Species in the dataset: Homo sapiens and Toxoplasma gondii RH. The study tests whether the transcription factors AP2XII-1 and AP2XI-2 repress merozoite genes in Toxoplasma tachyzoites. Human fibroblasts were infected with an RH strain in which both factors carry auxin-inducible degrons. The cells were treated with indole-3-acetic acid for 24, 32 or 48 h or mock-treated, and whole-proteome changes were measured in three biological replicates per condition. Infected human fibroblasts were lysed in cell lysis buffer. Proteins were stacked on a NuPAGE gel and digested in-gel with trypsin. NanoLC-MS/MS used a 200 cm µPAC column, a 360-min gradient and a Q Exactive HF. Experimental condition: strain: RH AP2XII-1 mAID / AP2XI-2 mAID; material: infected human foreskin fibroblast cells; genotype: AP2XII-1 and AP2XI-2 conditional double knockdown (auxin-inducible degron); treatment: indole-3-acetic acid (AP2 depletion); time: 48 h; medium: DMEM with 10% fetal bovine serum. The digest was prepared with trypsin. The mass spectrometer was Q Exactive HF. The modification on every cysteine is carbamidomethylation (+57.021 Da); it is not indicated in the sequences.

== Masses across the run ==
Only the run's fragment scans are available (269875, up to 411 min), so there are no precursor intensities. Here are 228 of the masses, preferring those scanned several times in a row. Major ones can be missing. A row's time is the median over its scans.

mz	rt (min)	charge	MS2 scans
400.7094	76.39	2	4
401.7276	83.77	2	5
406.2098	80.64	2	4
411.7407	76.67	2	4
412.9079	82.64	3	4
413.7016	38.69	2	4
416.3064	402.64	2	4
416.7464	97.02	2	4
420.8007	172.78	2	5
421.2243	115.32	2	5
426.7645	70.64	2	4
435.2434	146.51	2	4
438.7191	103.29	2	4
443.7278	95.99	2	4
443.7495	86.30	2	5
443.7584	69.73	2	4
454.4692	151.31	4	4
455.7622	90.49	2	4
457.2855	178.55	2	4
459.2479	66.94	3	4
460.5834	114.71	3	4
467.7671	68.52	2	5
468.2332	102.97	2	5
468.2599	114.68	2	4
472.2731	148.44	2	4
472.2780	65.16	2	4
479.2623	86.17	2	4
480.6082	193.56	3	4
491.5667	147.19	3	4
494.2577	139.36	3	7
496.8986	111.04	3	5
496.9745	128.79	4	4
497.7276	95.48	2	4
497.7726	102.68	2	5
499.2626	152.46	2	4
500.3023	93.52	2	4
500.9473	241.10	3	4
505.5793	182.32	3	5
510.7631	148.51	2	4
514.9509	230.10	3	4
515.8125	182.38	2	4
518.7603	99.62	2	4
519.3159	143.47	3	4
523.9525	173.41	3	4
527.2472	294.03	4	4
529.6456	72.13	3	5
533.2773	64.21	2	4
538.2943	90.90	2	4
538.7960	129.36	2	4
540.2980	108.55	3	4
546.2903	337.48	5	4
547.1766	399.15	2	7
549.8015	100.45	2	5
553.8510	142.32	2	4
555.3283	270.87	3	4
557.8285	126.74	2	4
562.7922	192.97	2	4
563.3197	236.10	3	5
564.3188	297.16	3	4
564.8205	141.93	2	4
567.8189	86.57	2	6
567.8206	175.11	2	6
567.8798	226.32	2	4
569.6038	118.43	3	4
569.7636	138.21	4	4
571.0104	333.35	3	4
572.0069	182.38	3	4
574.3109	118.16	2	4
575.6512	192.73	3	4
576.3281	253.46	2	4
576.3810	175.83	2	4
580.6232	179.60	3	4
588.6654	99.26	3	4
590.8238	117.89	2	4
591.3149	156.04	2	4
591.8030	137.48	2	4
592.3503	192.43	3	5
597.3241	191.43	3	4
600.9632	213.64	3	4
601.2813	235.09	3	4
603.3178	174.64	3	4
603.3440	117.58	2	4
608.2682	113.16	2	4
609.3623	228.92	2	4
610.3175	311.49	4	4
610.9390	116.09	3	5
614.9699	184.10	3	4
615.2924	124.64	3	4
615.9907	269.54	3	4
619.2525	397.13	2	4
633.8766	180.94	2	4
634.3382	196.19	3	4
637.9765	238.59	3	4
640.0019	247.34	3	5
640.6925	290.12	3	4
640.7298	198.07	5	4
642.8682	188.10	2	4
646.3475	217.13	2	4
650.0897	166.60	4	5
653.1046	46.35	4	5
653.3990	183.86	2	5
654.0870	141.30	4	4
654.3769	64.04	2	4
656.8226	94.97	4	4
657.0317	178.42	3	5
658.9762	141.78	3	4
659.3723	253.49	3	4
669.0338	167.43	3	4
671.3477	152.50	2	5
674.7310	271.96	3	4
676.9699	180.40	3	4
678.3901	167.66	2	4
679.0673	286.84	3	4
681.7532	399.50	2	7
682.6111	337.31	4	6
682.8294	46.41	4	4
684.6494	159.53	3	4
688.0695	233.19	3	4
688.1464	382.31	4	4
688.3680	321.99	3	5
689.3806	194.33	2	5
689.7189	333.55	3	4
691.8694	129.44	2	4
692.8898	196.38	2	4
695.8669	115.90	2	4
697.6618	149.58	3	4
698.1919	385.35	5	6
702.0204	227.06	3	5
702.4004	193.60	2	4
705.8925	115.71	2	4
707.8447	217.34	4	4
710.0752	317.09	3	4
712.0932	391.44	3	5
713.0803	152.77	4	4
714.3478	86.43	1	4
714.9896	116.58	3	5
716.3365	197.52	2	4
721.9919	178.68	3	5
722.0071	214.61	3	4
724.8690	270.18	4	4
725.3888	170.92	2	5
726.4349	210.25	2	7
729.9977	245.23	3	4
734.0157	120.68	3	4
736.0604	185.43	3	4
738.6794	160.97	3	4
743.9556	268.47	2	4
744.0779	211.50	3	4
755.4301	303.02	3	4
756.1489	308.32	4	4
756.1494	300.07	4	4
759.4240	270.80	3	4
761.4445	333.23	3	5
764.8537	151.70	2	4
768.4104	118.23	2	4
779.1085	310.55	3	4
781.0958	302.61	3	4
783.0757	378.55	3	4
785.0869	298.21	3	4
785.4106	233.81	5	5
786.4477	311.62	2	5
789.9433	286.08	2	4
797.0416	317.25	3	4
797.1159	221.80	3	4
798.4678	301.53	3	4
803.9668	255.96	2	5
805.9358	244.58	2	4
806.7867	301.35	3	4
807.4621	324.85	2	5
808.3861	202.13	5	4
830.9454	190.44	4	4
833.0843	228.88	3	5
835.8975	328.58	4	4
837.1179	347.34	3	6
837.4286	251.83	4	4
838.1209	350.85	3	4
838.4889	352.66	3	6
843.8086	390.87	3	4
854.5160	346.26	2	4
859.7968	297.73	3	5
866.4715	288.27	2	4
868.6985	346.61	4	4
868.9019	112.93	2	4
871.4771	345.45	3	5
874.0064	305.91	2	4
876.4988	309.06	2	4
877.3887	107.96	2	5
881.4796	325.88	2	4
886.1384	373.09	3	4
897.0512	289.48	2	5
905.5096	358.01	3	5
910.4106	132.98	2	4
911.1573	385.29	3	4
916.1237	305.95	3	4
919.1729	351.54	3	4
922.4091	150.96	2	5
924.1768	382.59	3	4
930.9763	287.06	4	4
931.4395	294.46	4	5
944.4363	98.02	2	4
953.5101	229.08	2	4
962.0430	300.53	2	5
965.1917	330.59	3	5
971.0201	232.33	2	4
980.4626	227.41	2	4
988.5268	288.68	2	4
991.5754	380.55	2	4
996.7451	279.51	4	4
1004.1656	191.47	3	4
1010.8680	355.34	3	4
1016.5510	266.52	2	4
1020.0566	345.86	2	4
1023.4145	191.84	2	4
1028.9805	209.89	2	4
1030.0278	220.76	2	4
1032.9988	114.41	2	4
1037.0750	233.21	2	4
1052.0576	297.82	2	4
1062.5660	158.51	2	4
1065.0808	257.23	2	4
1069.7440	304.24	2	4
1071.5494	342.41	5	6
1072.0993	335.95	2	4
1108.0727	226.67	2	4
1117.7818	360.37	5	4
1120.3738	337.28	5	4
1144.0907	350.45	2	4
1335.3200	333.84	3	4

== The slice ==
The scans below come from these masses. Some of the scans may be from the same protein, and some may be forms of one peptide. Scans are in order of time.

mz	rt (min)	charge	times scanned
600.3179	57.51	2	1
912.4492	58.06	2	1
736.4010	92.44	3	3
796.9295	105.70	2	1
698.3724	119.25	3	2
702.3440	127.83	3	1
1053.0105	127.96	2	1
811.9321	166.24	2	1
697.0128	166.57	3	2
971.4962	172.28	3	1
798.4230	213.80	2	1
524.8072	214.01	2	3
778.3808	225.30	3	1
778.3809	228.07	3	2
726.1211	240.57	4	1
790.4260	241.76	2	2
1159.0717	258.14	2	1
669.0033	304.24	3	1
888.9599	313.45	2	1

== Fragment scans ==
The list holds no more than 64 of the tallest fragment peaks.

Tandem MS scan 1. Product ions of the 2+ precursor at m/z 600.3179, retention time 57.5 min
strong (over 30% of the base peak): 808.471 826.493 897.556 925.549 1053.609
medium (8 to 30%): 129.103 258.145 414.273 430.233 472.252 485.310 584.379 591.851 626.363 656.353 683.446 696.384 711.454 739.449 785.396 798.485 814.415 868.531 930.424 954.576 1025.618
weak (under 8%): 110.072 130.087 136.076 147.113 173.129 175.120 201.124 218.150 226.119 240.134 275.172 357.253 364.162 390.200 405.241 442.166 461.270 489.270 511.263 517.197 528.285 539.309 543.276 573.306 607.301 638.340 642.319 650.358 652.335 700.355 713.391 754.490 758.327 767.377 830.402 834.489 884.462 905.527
Suggested sequence: DSENAVVAGPLK - 0.90
Interpreted peaks:
147.113 y1+
357.253 y3+
414.273 y4+
485.310 y5+
584.379 y6+
683.446 y7+
754.490 y8+
868.531 y9+
517.197 b5+
129.103 y1-H2O+
130.087 y1-NH3+
Likely also present: LRGEGILSVQK (2+), giving y2+ 275.172, y4+ 461.270, b6+ 626.363, b7+ 739.449, b9+ 925.549, b10+ 1053.609

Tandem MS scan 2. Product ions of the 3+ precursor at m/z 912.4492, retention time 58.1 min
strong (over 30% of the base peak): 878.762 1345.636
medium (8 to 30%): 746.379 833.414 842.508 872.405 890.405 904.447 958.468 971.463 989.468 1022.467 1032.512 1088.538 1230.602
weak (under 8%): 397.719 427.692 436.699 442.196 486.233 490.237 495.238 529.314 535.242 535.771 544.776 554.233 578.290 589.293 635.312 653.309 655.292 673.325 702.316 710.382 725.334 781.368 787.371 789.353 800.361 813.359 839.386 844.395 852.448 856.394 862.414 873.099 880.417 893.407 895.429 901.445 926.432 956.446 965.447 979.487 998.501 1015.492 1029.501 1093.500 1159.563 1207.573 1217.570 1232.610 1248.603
Suggested sequence: FHSSGSVSTVVAASAPSEQASPASAGTSR as its M+2 isotope - 0.99
Interpreted peaks:
578.290 y6+
746.379 y8+
833.414 y9+
904.447 y10+
1032.512 y11+
1345.636 y14+
673.325 y14++
702.316 b7+
789.353 b8+
890.405 b9+
989.468 b10+
495.238 b10++
1088.538 b11+
544.776 b11++
1159.563 b12+
1230.602 b13+
1015.492 y11-NH3+
436.699 b9-H2O++
971.463 b10-H2O+
486.233 b10-H2O++
535.771 b11-H2O++
442.196 internal PSEQ

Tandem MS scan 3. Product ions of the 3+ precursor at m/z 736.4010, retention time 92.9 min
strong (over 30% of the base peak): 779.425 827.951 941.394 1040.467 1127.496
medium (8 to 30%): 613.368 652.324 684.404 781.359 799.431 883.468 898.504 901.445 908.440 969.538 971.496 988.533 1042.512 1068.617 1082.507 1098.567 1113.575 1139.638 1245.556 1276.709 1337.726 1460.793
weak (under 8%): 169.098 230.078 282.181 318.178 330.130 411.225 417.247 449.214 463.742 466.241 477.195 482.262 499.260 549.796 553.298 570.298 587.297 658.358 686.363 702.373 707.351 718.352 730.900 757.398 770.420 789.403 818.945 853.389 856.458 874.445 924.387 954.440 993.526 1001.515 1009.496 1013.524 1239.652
Suggested sequence: AAPALEPPPSHAVAVDAPVVGGGK - 0.99
Interpreted peaks:
318.178 y4+
417.247 y5+
613.368 y7+
684.404 y8+
799.431 y9+
898.504 y10+
969.538 y11+
1068.617 y12+
1139.638 y13+
1276.709 y14+
1460.793 y16+
730.900 y16++
779.425 y17++
827.951 y18++
553.298 b6+
570.298 b12++
770.420 y17-H2O++
818.945 y18-H2O++
883.468 y19-H2O++
993.526 b22-H2O++
169.098 internal AP
282.181 internal PAL
411.225 internal PALE
587.297 internal PPPSHA

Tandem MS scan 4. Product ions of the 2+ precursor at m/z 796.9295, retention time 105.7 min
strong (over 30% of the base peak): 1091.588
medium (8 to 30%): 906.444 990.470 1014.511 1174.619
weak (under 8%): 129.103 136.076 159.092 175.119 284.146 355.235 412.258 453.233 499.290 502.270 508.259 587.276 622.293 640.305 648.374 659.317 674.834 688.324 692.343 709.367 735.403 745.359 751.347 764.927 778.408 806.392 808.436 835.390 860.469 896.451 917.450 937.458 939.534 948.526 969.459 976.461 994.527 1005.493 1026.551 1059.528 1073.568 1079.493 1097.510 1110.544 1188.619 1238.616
Suggested sequence: LLQM[+15.9949]PSVVNYSGLR - 0.90
Interpreted peaks:
175.119 y1+
709.367 y6+
808.436 y7+
994.527 y9+
1091.588 y10+
1238.616 y11+
355.235 b3+
502.270 b4+
692.343 y6-NH3+
1073.568 y10-H2O+
1174.619 y11-CH4SO+
674.834 y12-H2O++
764.927 prec-CH4SO++
136.076 Y immonium

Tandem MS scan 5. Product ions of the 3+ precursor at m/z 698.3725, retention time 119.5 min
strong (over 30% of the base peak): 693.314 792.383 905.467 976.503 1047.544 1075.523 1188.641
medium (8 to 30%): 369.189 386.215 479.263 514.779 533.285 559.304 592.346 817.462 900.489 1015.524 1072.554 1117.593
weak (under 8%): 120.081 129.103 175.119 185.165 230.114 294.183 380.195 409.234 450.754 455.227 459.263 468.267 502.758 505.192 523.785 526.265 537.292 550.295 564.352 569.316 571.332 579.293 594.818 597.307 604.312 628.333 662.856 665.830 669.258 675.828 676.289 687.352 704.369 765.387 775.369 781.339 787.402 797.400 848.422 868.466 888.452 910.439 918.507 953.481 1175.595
Suggested sequence: IVEHLPQTQAAIVCFPNR - 0.99
Interpreted peaks:
175.119 y1+
386.215 y3+
533.285 y4+
693.314 y5+
792.383 y6+
905.467 y7+
976.503 y8+
1047.544 y9+
1175.595 y10+
479.263 b4+
592.346 b5+
817.462 b7+
409.234 b7++
918.507 b8+
523.785 b9++
1117.593 b10+
559.304 b10++
1188.641 b11+
594.818 b11++
369.189 y3-NH3+
676.289 y5-NH3+
888.452 y7-NH3+
900.489 b8-H2O+
450.754 b8-H2O++
514.779 b9-H2O++
550.295 b10-H2O++
185.165 a2+
564.352 a5+
230.114 internal QT
380.195 internal EHL
455.227 internal PQTQ
526.265 internal PQTQA
120.081 F immonium

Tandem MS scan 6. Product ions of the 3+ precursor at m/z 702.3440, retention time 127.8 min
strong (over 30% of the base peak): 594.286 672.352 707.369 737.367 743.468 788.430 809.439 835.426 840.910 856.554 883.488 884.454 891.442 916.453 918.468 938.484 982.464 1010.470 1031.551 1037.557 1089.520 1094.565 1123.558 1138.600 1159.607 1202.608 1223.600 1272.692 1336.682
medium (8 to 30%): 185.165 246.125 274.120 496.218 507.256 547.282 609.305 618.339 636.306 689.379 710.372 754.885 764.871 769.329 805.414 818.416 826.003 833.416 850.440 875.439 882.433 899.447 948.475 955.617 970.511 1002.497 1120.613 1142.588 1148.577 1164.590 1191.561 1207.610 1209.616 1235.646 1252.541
Suggested sequence: SWTDAAHLQIM[+15.9949]QLSSSSAR - 0.99
Interpreted peaks:
507.256 y5+
594.286 y6+
707.369 y7+
835.426 y8+
982.464 y9+
1223.600 y11+
1336.682 y12+
737.367 y13++
916.453 y17++
274.120 b2+
769.329 b7+
1010.470 b9+
1123.558 b10+
818.416 y8-NH3+
918.468 y9-CH4SO+
1031.551 y10-CH4SO+
1159.607 y11-CH4SO+
1272.692 y12-CH4SO+
884.454 y17-CH4SO++
246.125 a2+

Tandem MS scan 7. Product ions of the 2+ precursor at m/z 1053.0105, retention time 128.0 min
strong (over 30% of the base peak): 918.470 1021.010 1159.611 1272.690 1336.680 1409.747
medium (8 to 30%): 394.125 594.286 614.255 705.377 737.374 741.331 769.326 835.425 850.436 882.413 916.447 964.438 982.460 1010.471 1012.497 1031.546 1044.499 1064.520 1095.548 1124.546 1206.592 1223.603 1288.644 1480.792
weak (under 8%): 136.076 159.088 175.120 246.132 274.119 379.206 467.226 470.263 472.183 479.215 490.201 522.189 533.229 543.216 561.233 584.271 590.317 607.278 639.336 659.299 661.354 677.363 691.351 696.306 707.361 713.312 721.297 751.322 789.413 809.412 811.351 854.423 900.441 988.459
The same neutral mass as scan 6, at another charge and at about the same time. Shared peaks include scan 6's y6+, y7+, y8+, y9+, y11+, y12+, y13++ and y17++.
Suggested sequence: SWTDAAHLQIM[+15.9949]QLSSSSAR - 0.99
Interpreted peaks:
175.120 y1+
594.286 y6+
707.361 y7+
835.425 y8+
982.460 y9+
1095.548 y10+
1223.603 y11+
1336.680 y12+
737.374 y13++
916.447 y17++
274.119 b2+
490.201 b4+
561.233 b5+
769.326 b7+
882.413 b8+
1010.471 b9+
918.470 y9-CH4SO+
964.438 y9-H2O+
1031.546 y10-CH4SO+
1159.611 y11-CH4SO+
1206.592 y11-NH3+
1272.690 y12-CH4SO+
1409.747 y13-CH4SO+
705.377 y13-CH4SO++
1480.792 y14-CH4SO+
472.183 b4-H2O+
543.216 b5-H2O+
614.255 b6-H2O+
751.322 b7-H2O+
741.331 a7+
1021.010 prec-CH4SO++
1044.499 prec-NH3++
379.206 internal HLQ

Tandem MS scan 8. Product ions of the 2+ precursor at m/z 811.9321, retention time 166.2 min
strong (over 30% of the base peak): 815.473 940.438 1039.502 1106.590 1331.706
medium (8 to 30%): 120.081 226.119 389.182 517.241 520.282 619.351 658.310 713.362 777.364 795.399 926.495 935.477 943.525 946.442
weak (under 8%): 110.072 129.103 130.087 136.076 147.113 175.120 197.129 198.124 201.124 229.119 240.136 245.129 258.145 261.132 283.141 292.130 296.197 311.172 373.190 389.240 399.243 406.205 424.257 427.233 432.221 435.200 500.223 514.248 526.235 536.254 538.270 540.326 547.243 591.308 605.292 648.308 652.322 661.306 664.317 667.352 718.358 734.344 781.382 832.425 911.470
Suggested sequence: no reliable match

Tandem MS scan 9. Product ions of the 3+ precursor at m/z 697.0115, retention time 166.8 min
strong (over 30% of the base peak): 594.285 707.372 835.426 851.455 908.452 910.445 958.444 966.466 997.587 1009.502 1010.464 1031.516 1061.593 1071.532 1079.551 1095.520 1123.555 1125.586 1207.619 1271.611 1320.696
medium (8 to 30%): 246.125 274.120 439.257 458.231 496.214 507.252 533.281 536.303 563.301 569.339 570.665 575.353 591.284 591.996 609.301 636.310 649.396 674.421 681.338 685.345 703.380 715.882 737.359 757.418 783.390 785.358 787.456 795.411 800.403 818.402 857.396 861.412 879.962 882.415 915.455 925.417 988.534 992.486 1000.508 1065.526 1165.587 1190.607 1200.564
Compared with scan 7, this peptide measures about 15.99 Da lighter. Recurring here: that scan's b2+, b8+, b9+, y6+, y7+ and y8+. Moved by the same mass, divided by the ion's charge: scan 7's y9+ to 966.466, y10+ to 1079.551, y11+ to 1207.619, y12+ to 1320.696, y17++ to 908.452.
Suggested sequence: SWTDAAHLQIMQLSSSSAR - 0.99
Interpreted peaks:
507.252 y5+
594.285 y6+
707.372 y7+
835.426 y8+
966.466 y9+
1079.551 y10+
1207.619 y11+
1320.696 y12+
800.403 y15++
908.452 y17++
274.120 b2+
882.415 b8+
1010.464 b9+
1123.555 b10+
818.402 y8-NH3+
992.486 y18-H2O++
246.125 a2+

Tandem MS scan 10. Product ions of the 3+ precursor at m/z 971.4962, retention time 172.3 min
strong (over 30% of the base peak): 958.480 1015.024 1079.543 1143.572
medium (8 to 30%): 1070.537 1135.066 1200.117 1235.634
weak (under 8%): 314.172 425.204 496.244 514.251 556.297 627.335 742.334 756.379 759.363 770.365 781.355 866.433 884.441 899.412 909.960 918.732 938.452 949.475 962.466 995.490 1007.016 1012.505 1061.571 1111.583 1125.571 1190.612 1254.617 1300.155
Suggested sequence: EALEALQEIPSYQTVEVPRPQEETR - 0.99
Interpreted peaks:
759.363 y6+
1111.583 y9+
556.297 y9++
866.433 y14++
909.960 y15++
958.480 y16++
1015.024 y17++
1079.543 y18++
1143.572 y19++
1200.117 y20++
1235.634 y21++
1300.155 y22++
314.172 b3+
514.251 b5+
627.335 b6+
884.441 b8+
742.334 y6-NH3+
995.490 y8-NH3+
949.475 y16-H2O++
1070.537 y18-H2O++
1135.066 y19-NH3++
425.204 b4-H2O+
496.244 b5-H2O+

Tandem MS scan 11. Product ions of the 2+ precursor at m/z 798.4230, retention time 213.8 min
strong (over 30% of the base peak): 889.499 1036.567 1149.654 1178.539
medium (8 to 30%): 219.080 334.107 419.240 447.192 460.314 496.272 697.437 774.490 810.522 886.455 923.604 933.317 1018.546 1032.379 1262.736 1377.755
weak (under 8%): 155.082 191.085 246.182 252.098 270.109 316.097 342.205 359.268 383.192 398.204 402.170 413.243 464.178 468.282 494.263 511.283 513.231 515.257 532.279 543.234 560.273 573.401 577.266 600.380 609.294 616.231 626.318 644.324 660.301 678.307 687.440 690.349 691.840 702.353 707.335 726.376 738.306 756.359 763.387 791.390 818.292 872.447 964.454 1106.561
Suggested sequence: M[+15.9949]ADLLFDSNLTLVK - 0.99
Interpreted peaks:
246.182 y2+
359.268 y3+
460.314 y4+
573.401 y5+
687.440 y6+
889.499 y8+
1036.567 y9+
1149.654 y10+
1262.736 y11+
1377.755 y12+
219.080 b2+
334.107 b3+
447.192 b4+
560.273 b5+
155.082 b2-CH4SO+
270.109 b3-CH4SO+
316.097 b3-H2O+
383.192 b4-CH4SO+
191.085 a2+
532.279 a5+
342.205 internal DLL
413.243 internal ADLL
464.178 internal FDSN

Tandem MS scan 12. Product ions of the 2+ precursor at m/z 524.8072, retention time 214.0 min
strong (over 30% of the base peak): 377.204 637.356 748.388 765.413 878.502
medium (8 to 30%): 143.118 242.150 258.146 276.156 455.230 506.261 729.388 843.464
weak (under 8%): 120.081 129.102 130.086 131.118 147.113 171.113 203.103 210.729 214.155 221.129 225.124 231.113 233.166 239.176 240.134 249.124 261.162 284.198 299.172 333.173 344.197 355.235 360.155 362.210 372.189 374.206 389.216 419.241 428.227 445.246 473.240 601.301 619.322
Suggested sequence: GLLQLFTEK - 0.99
Interpreted peaks:
147.113 y1+
276.156 y2+
377.204 y3+
637.356 y5+
765.413 y6+
878.502 y7+
171.113 b2+
284.198 b3+
129.102 y1-H2O+
130.086 y1-NH3+
258.146 y2-H2O+
506.261 y4-H2O+
748.388 y6-NH3+
374.206 y6-H2O++
143.118 a2+
214.155 internal LQ-CO
221.129 internal FT-CO
231.113 internal FT-H2O
233.166 internal LF-CO
242.150 internal LQ
249.124 internal FT
261.162 internal LF
344.197 internal LFT-H2O
355.235 internal LLQ
362.210 internal LFT
389.216 internal QLF
120.081 F immonium

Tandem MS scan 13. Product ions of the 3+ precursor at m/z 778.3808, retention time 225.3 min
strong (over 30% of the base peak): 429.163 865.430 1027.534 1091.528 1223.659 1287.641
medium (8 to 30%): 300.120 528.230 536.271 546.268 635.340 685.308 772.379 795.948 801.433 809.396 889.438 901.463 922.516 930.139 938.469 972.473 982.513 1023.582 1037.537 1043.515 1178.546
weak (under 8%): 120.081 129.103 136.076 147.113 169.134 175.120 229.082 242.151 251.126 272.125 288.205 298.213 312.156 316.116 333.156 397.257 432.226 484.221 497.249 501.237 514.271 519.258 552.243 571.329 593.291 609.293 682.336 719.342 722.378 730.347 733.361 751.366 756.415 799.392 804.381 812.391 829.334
Suggested sequence: [+42.0106]-ADAEVFGQVSPVPETELDM[+15.9949]LK - 0.90
Interpreted peaks:
147.113 y1+
635.340 y5+
865.430 y7+
1091.528 y9+
546.268 y9++
1287.641 y11+
229.082 b2+
300.120 b3+
429.163 b4+
528.230 b5+
129.103 y1-H2O+
801.433 y7-CH4SO+
1027.534 y9-CH4SO+
514.271 y9-CH4SO++
1223.659 y11-CH4SO+
272.125 a3+
772.379 prec-H2O+++
316.116 internal DAE
333.156 internal FGQ
432.226 internal VFGQ
685.308 internal PETELD
120.081 F immonium

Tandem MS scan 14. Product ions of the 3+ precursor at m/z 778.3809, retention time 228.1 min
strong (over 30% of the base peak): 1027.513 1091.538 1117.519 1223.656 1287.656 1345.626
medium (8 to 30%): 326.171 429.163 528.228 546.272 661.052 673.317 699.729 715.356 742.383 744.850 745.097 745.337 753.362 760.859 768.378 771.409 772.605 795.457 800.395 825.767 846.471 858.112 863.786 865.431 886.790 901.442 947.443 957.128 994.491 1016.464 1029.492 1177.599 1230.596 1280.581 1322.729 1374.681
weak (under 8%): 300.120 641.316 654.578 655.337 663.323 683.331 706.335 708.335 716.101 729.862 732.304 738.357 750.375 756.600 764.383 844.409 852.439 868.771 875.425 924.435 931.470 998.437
The same precursor as scan 13, but 3 min later. The peaks in common include scan 13's b3+, b4+, b5+, y7+, y9+, y9++ and y11+.
Suggested sequence: [+42.0106]-ADAEVFGQVSPVPETELDM[+15.9949]LK - 0.90
Interpreted peaks:
764.383 y6+
865.431 y7+
994.491 y8+
1091.538 y9+
546.272 y9++
1287.656 y11+
1374.681 y12+
300.120 b3+
429.163 b4+
528.228 b5+
1223.656 y11-CH4SO+
326.171 internal VPE

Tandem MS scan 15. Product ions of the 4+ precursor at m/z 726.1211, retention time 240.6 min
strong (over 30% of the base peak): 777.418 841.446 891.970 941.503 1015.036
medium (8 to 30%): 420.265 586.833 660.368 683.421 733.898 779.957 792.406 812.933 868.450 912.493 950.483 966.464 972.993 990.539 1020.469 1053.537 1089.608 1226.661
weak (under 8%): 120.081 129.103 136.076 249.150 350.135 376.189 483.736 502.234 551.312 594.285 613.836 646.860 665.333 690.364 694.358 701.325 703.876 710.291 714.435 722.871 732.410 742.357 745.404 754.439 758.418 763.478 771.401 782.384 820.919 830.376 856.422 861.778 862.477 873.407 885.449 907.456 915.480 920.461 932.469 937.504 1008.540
Suggested sequence: ATEQAEDKFVTGASFFAFDRPLAAVGR - 0.90
Interpreted peaks:
683.421 y7+
420.265 y8++
551.312 y10++
586.833 y11++
660.368 y12++
733.898 y13++
777.418 y14++
812.933 y15++
841.446 y16++
891.970 y17++
941.503 y18++
1015.036 y19++
873.407 b8+
1020.469 b9+
120.081 F immonium
Likely also present: FSDFVEVEHVQEAVQIFR (3+), giving b3+ 350.135, y7+ 862.477, y8+ 990.539, y9+ 1089.608, y10+ 1226.661

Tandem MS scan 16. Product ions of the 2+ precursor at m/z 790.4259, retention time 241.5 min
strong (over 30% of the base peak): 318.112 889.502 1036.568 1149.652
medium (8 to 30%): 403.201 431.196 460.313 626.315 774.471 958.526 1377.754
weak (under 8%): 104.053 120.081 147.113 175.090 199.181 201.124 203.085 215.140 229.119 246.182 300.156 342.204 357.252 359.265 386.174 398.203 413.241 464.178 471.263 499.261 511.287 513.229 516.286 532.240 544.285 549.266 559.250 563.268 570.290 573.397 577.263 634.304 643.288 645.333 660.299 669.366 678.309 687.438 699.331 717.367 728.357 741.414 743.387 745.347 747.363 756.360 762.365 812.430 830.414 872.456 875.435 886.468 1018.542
Against scan 11, the neutral mass is about 15.99 Da lighter. Recurring here: that scan's y3+, y4+, y5+, y6+, y8+, y9+, y10+ and y12+. Shifted by that mass: scan 11's b2+ to 203.085, b3+ to 318.112, b4+ to 431.196, b5+ to 544.285.
Suggested sequence: MADLLFDSNLTLVK - 0.99
Interpreted peaks:
147.113 y1+
246.182 y2+
359.265 y3+
460.313 y4+
573.397 y5+
687.438 y6+
774.471 y7+
889.502 y8+
1036.568 y9+
1149.652 y10+
1377.754 y12+
203.085 b2+
318.112 b3+
431.196 b4+
544.285 b5+
175.090 a2+
403.201 a4+
516.286 a5+
201.124 internal DL-CO
215.140 internal LT
229.119 internal DL
300.156 internal ADL
342.204 internal DLL
413.241 internal ADLL
464.178 internal FDSN
104.053 M immonium
120.081 F immonium

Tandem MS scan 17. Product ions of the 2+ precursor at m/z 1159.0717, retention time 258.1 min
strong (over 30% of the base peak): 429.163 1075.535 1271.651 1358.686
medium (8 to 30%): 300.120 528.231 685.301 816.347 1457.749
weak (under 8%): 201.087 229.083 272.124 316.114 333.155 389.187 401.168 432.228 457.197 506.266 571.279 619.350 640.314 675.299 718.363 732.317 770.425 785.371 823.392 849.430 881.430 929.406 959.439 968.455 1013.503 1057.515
Relative to scan 13, the neutral mass is about 15.99 Da lighter. Shared peaks include that scan's b2+, b3+, b4+ and b5+. Moved by the same mass: scan 13's y5+ to 619.350, y7+ to 849.430, y9+ to 1075.535, y11+ to 1271.651.
Suggested sequence: [+42.0106]-ADAEVFGQVSPVPETELDMLK - 0.99
Interpreted peaks:
506.266 y4+
619.350 y5+
849.430 y7+
1075.535 y9+
1271.651 y11+
1358.686 y12+
1457.749 y13+
229.083 b2+
300.120 b3+
429.163 b4+
528.231 b5+
675.299 b6+
732.317 b7+
959.439 b9+
1057.515 y9-H2O+
201.087 a2+
272.124 a3+
401.168 a4+
316.114 internal DAE
333.155 internal FGQ
685.301 internal PETELD

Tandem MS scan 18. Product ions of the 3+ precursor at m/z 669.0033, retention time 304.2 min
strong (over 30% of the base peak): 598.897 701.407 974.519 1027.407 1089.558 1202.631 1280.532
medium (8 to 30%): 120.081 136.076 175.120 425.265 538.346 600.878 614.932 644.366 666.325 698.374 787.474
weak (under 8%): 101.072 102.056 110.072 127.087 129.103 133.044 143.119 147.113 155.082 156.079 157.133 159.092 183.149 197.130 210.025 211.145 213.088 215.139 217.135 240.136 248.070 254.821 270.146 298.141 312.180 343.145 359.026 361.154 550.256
Suggested sequence: AEELCSLLDCLYLLHR - 0.99
Interpreted peaks:
175.120 y1+
312.180 y2+
425.265 y3+
538.346 y4+
701.407 y5+
974.519 y7+
1089.558 y8+
1202.631 y9+
248.070 internal CS
343.145 internal LCS-H2O
361.154 internal LCS
102.056 E immonium
110.072 H immonium
133.044 C(cam) immonium
136.076 Y immonium

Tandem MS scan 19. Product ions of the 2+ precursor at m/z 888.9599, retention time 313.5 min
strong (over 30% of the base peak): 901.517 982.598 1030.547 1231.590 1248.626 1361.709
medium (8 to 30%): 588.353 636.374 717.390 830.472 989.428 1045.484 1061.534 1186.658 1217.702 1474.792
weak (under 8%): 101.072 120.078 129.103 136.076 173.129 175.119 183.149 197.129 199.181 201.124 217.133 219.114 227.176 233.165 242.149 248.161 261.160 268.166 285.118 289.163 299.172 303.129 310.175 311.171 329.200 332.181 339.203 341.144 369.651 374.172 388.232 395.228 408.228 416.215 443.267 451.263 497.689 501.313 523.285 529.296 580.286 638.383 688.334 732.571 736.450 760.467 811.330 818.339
Suggested sequence: SSQLLW[+31.9898]EALESLVNR - 0.90
Interpreted peaks:
175.119 y1+
289.163 y2+
388.232 y3+
501.313 y4+
588.353 y5+
717.390 y6+
830.472 y7+
901.517 y8+
451.263 y8++
1030.547 y9+
1248.626 y10+
1361.709 y11+
1474.792 y12+
303.129 b3+
416.215 b4+
529.296 b5+
1231.590 y10-NH3+
285.118 b3-H2O+
173.129 internal SL-CO
199.181 internal LL-CO
201.124 internal SL
227.176 internal LL
242.149 internal QL
101.072 Q immonium

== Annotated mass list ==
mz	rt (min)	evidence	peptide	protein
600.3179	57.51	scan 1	DSENAVVAGPLK	Peptidase family T4 protein (A0A7J6K3N8)
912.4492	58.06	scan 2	FHSSGSVSTVVAASAPSEQASPASAGTSR as its M+2 isotope	Peptidase family T4 protein (A0A7J6K3N8)
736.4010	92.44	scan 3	AAPALEPPPSHAVAVDAPVVGGGK	Putative transmembrane protein (V4YUF5)
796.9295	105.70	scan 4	LLQM[+15.9949]PSVVNYSGLR	INF2
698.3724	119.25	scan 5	IVEHLPQTQAAIVCFPNR	Putative transmembrane protein (V4YUF5)
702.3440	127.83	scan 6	SWTDAAHLQIM[+15.9949]QLSSSSAR	Dense granule protein DG32 (B9Q183)
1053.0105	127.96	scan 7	SWTDAAHLQIM[+15.9949]QLSSSSAR	Dense granule protein DG32 (B9Q183)
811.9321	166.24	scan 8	no label	-
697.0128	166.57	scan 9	SWTDAAHLQIMQLSSSSAR	Dense granule protein DG32 (B9Q183)
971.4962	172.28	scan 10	EALEALQEIPSYQTVEVPRPQEETR	Putative transmembrane protein (V4YUF5)
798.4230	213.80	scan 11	M[+15.9949]ADLLFDSNLTLVK	Dense granule protein DG32 (B9Q183)
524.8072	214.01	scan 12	GLLQLFTEK	Dense granule protein DG32 (B9Q183)
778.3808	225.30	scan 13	[+42.0106]-ADAEVFGQVSPVPETELDM[+15.9949]LK	Putative transmembrane protein (V4YUF5)
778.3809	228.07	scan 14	[+42.0106]-ADAEVFGQVSPVPETELDM[+15.9949]LK	Putative transmembrane protein (V4YUF5)
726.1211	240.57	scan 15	ATEQAEDKFVTGASFFAFDRPLAAVGR	Peptidase family T4 protein (A0A7J6K3N8)
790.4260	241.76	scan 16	MADLLFDSNLTLVK	Dense granule protein DG32 (B9Q183)
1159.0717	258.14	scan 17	[+42.0106]-ADAEVFGQVSPVPETELDMLK	Putative transmembrane protein (V4YUF5)
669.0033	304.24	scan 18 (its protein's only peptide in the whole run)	AEELCSLLDCLYLLHR	RNA pseudouridine synthase superfamily protein (A0A125YSK5) (rests on one peptide)
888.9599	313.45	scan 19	SSQLLW[+31.9898]EALESLVNR	INF2

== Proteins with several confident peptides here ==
- Scans 1, 2 and 15: 3 peptides of Peptidase family T4 protein (TGRH88_076190, A0A7J6K3N8, Toxoplasma gondii). These scans cover residues 47-73, 221-249 and 343-354 of its 469 residues.
- Scans 3, 5, 10, 13, 14 and 17: 4 peptides of Putative transmembrane protein (BN1205_049183, V4YUF5, Toxoplasma gondii). These scans cover residues 2-22, 32-74 and 157-180 of its 219 residues.
- Scans 4 and 19: 2 peptides of Inverted formin-2 (INF2, Q27J81, Homo sapiens). These scans cover residues 41-54 and 307-321 of its 1249 residues.
- Scans 6, 7, 9, 11, 12 and 16: 3 peptides of Dense granule protein DG32 (BN1205_054660, B9Q183, Toxoplasma gondii). These scans cover residues 146-154 and 168-200 of its 219 residues.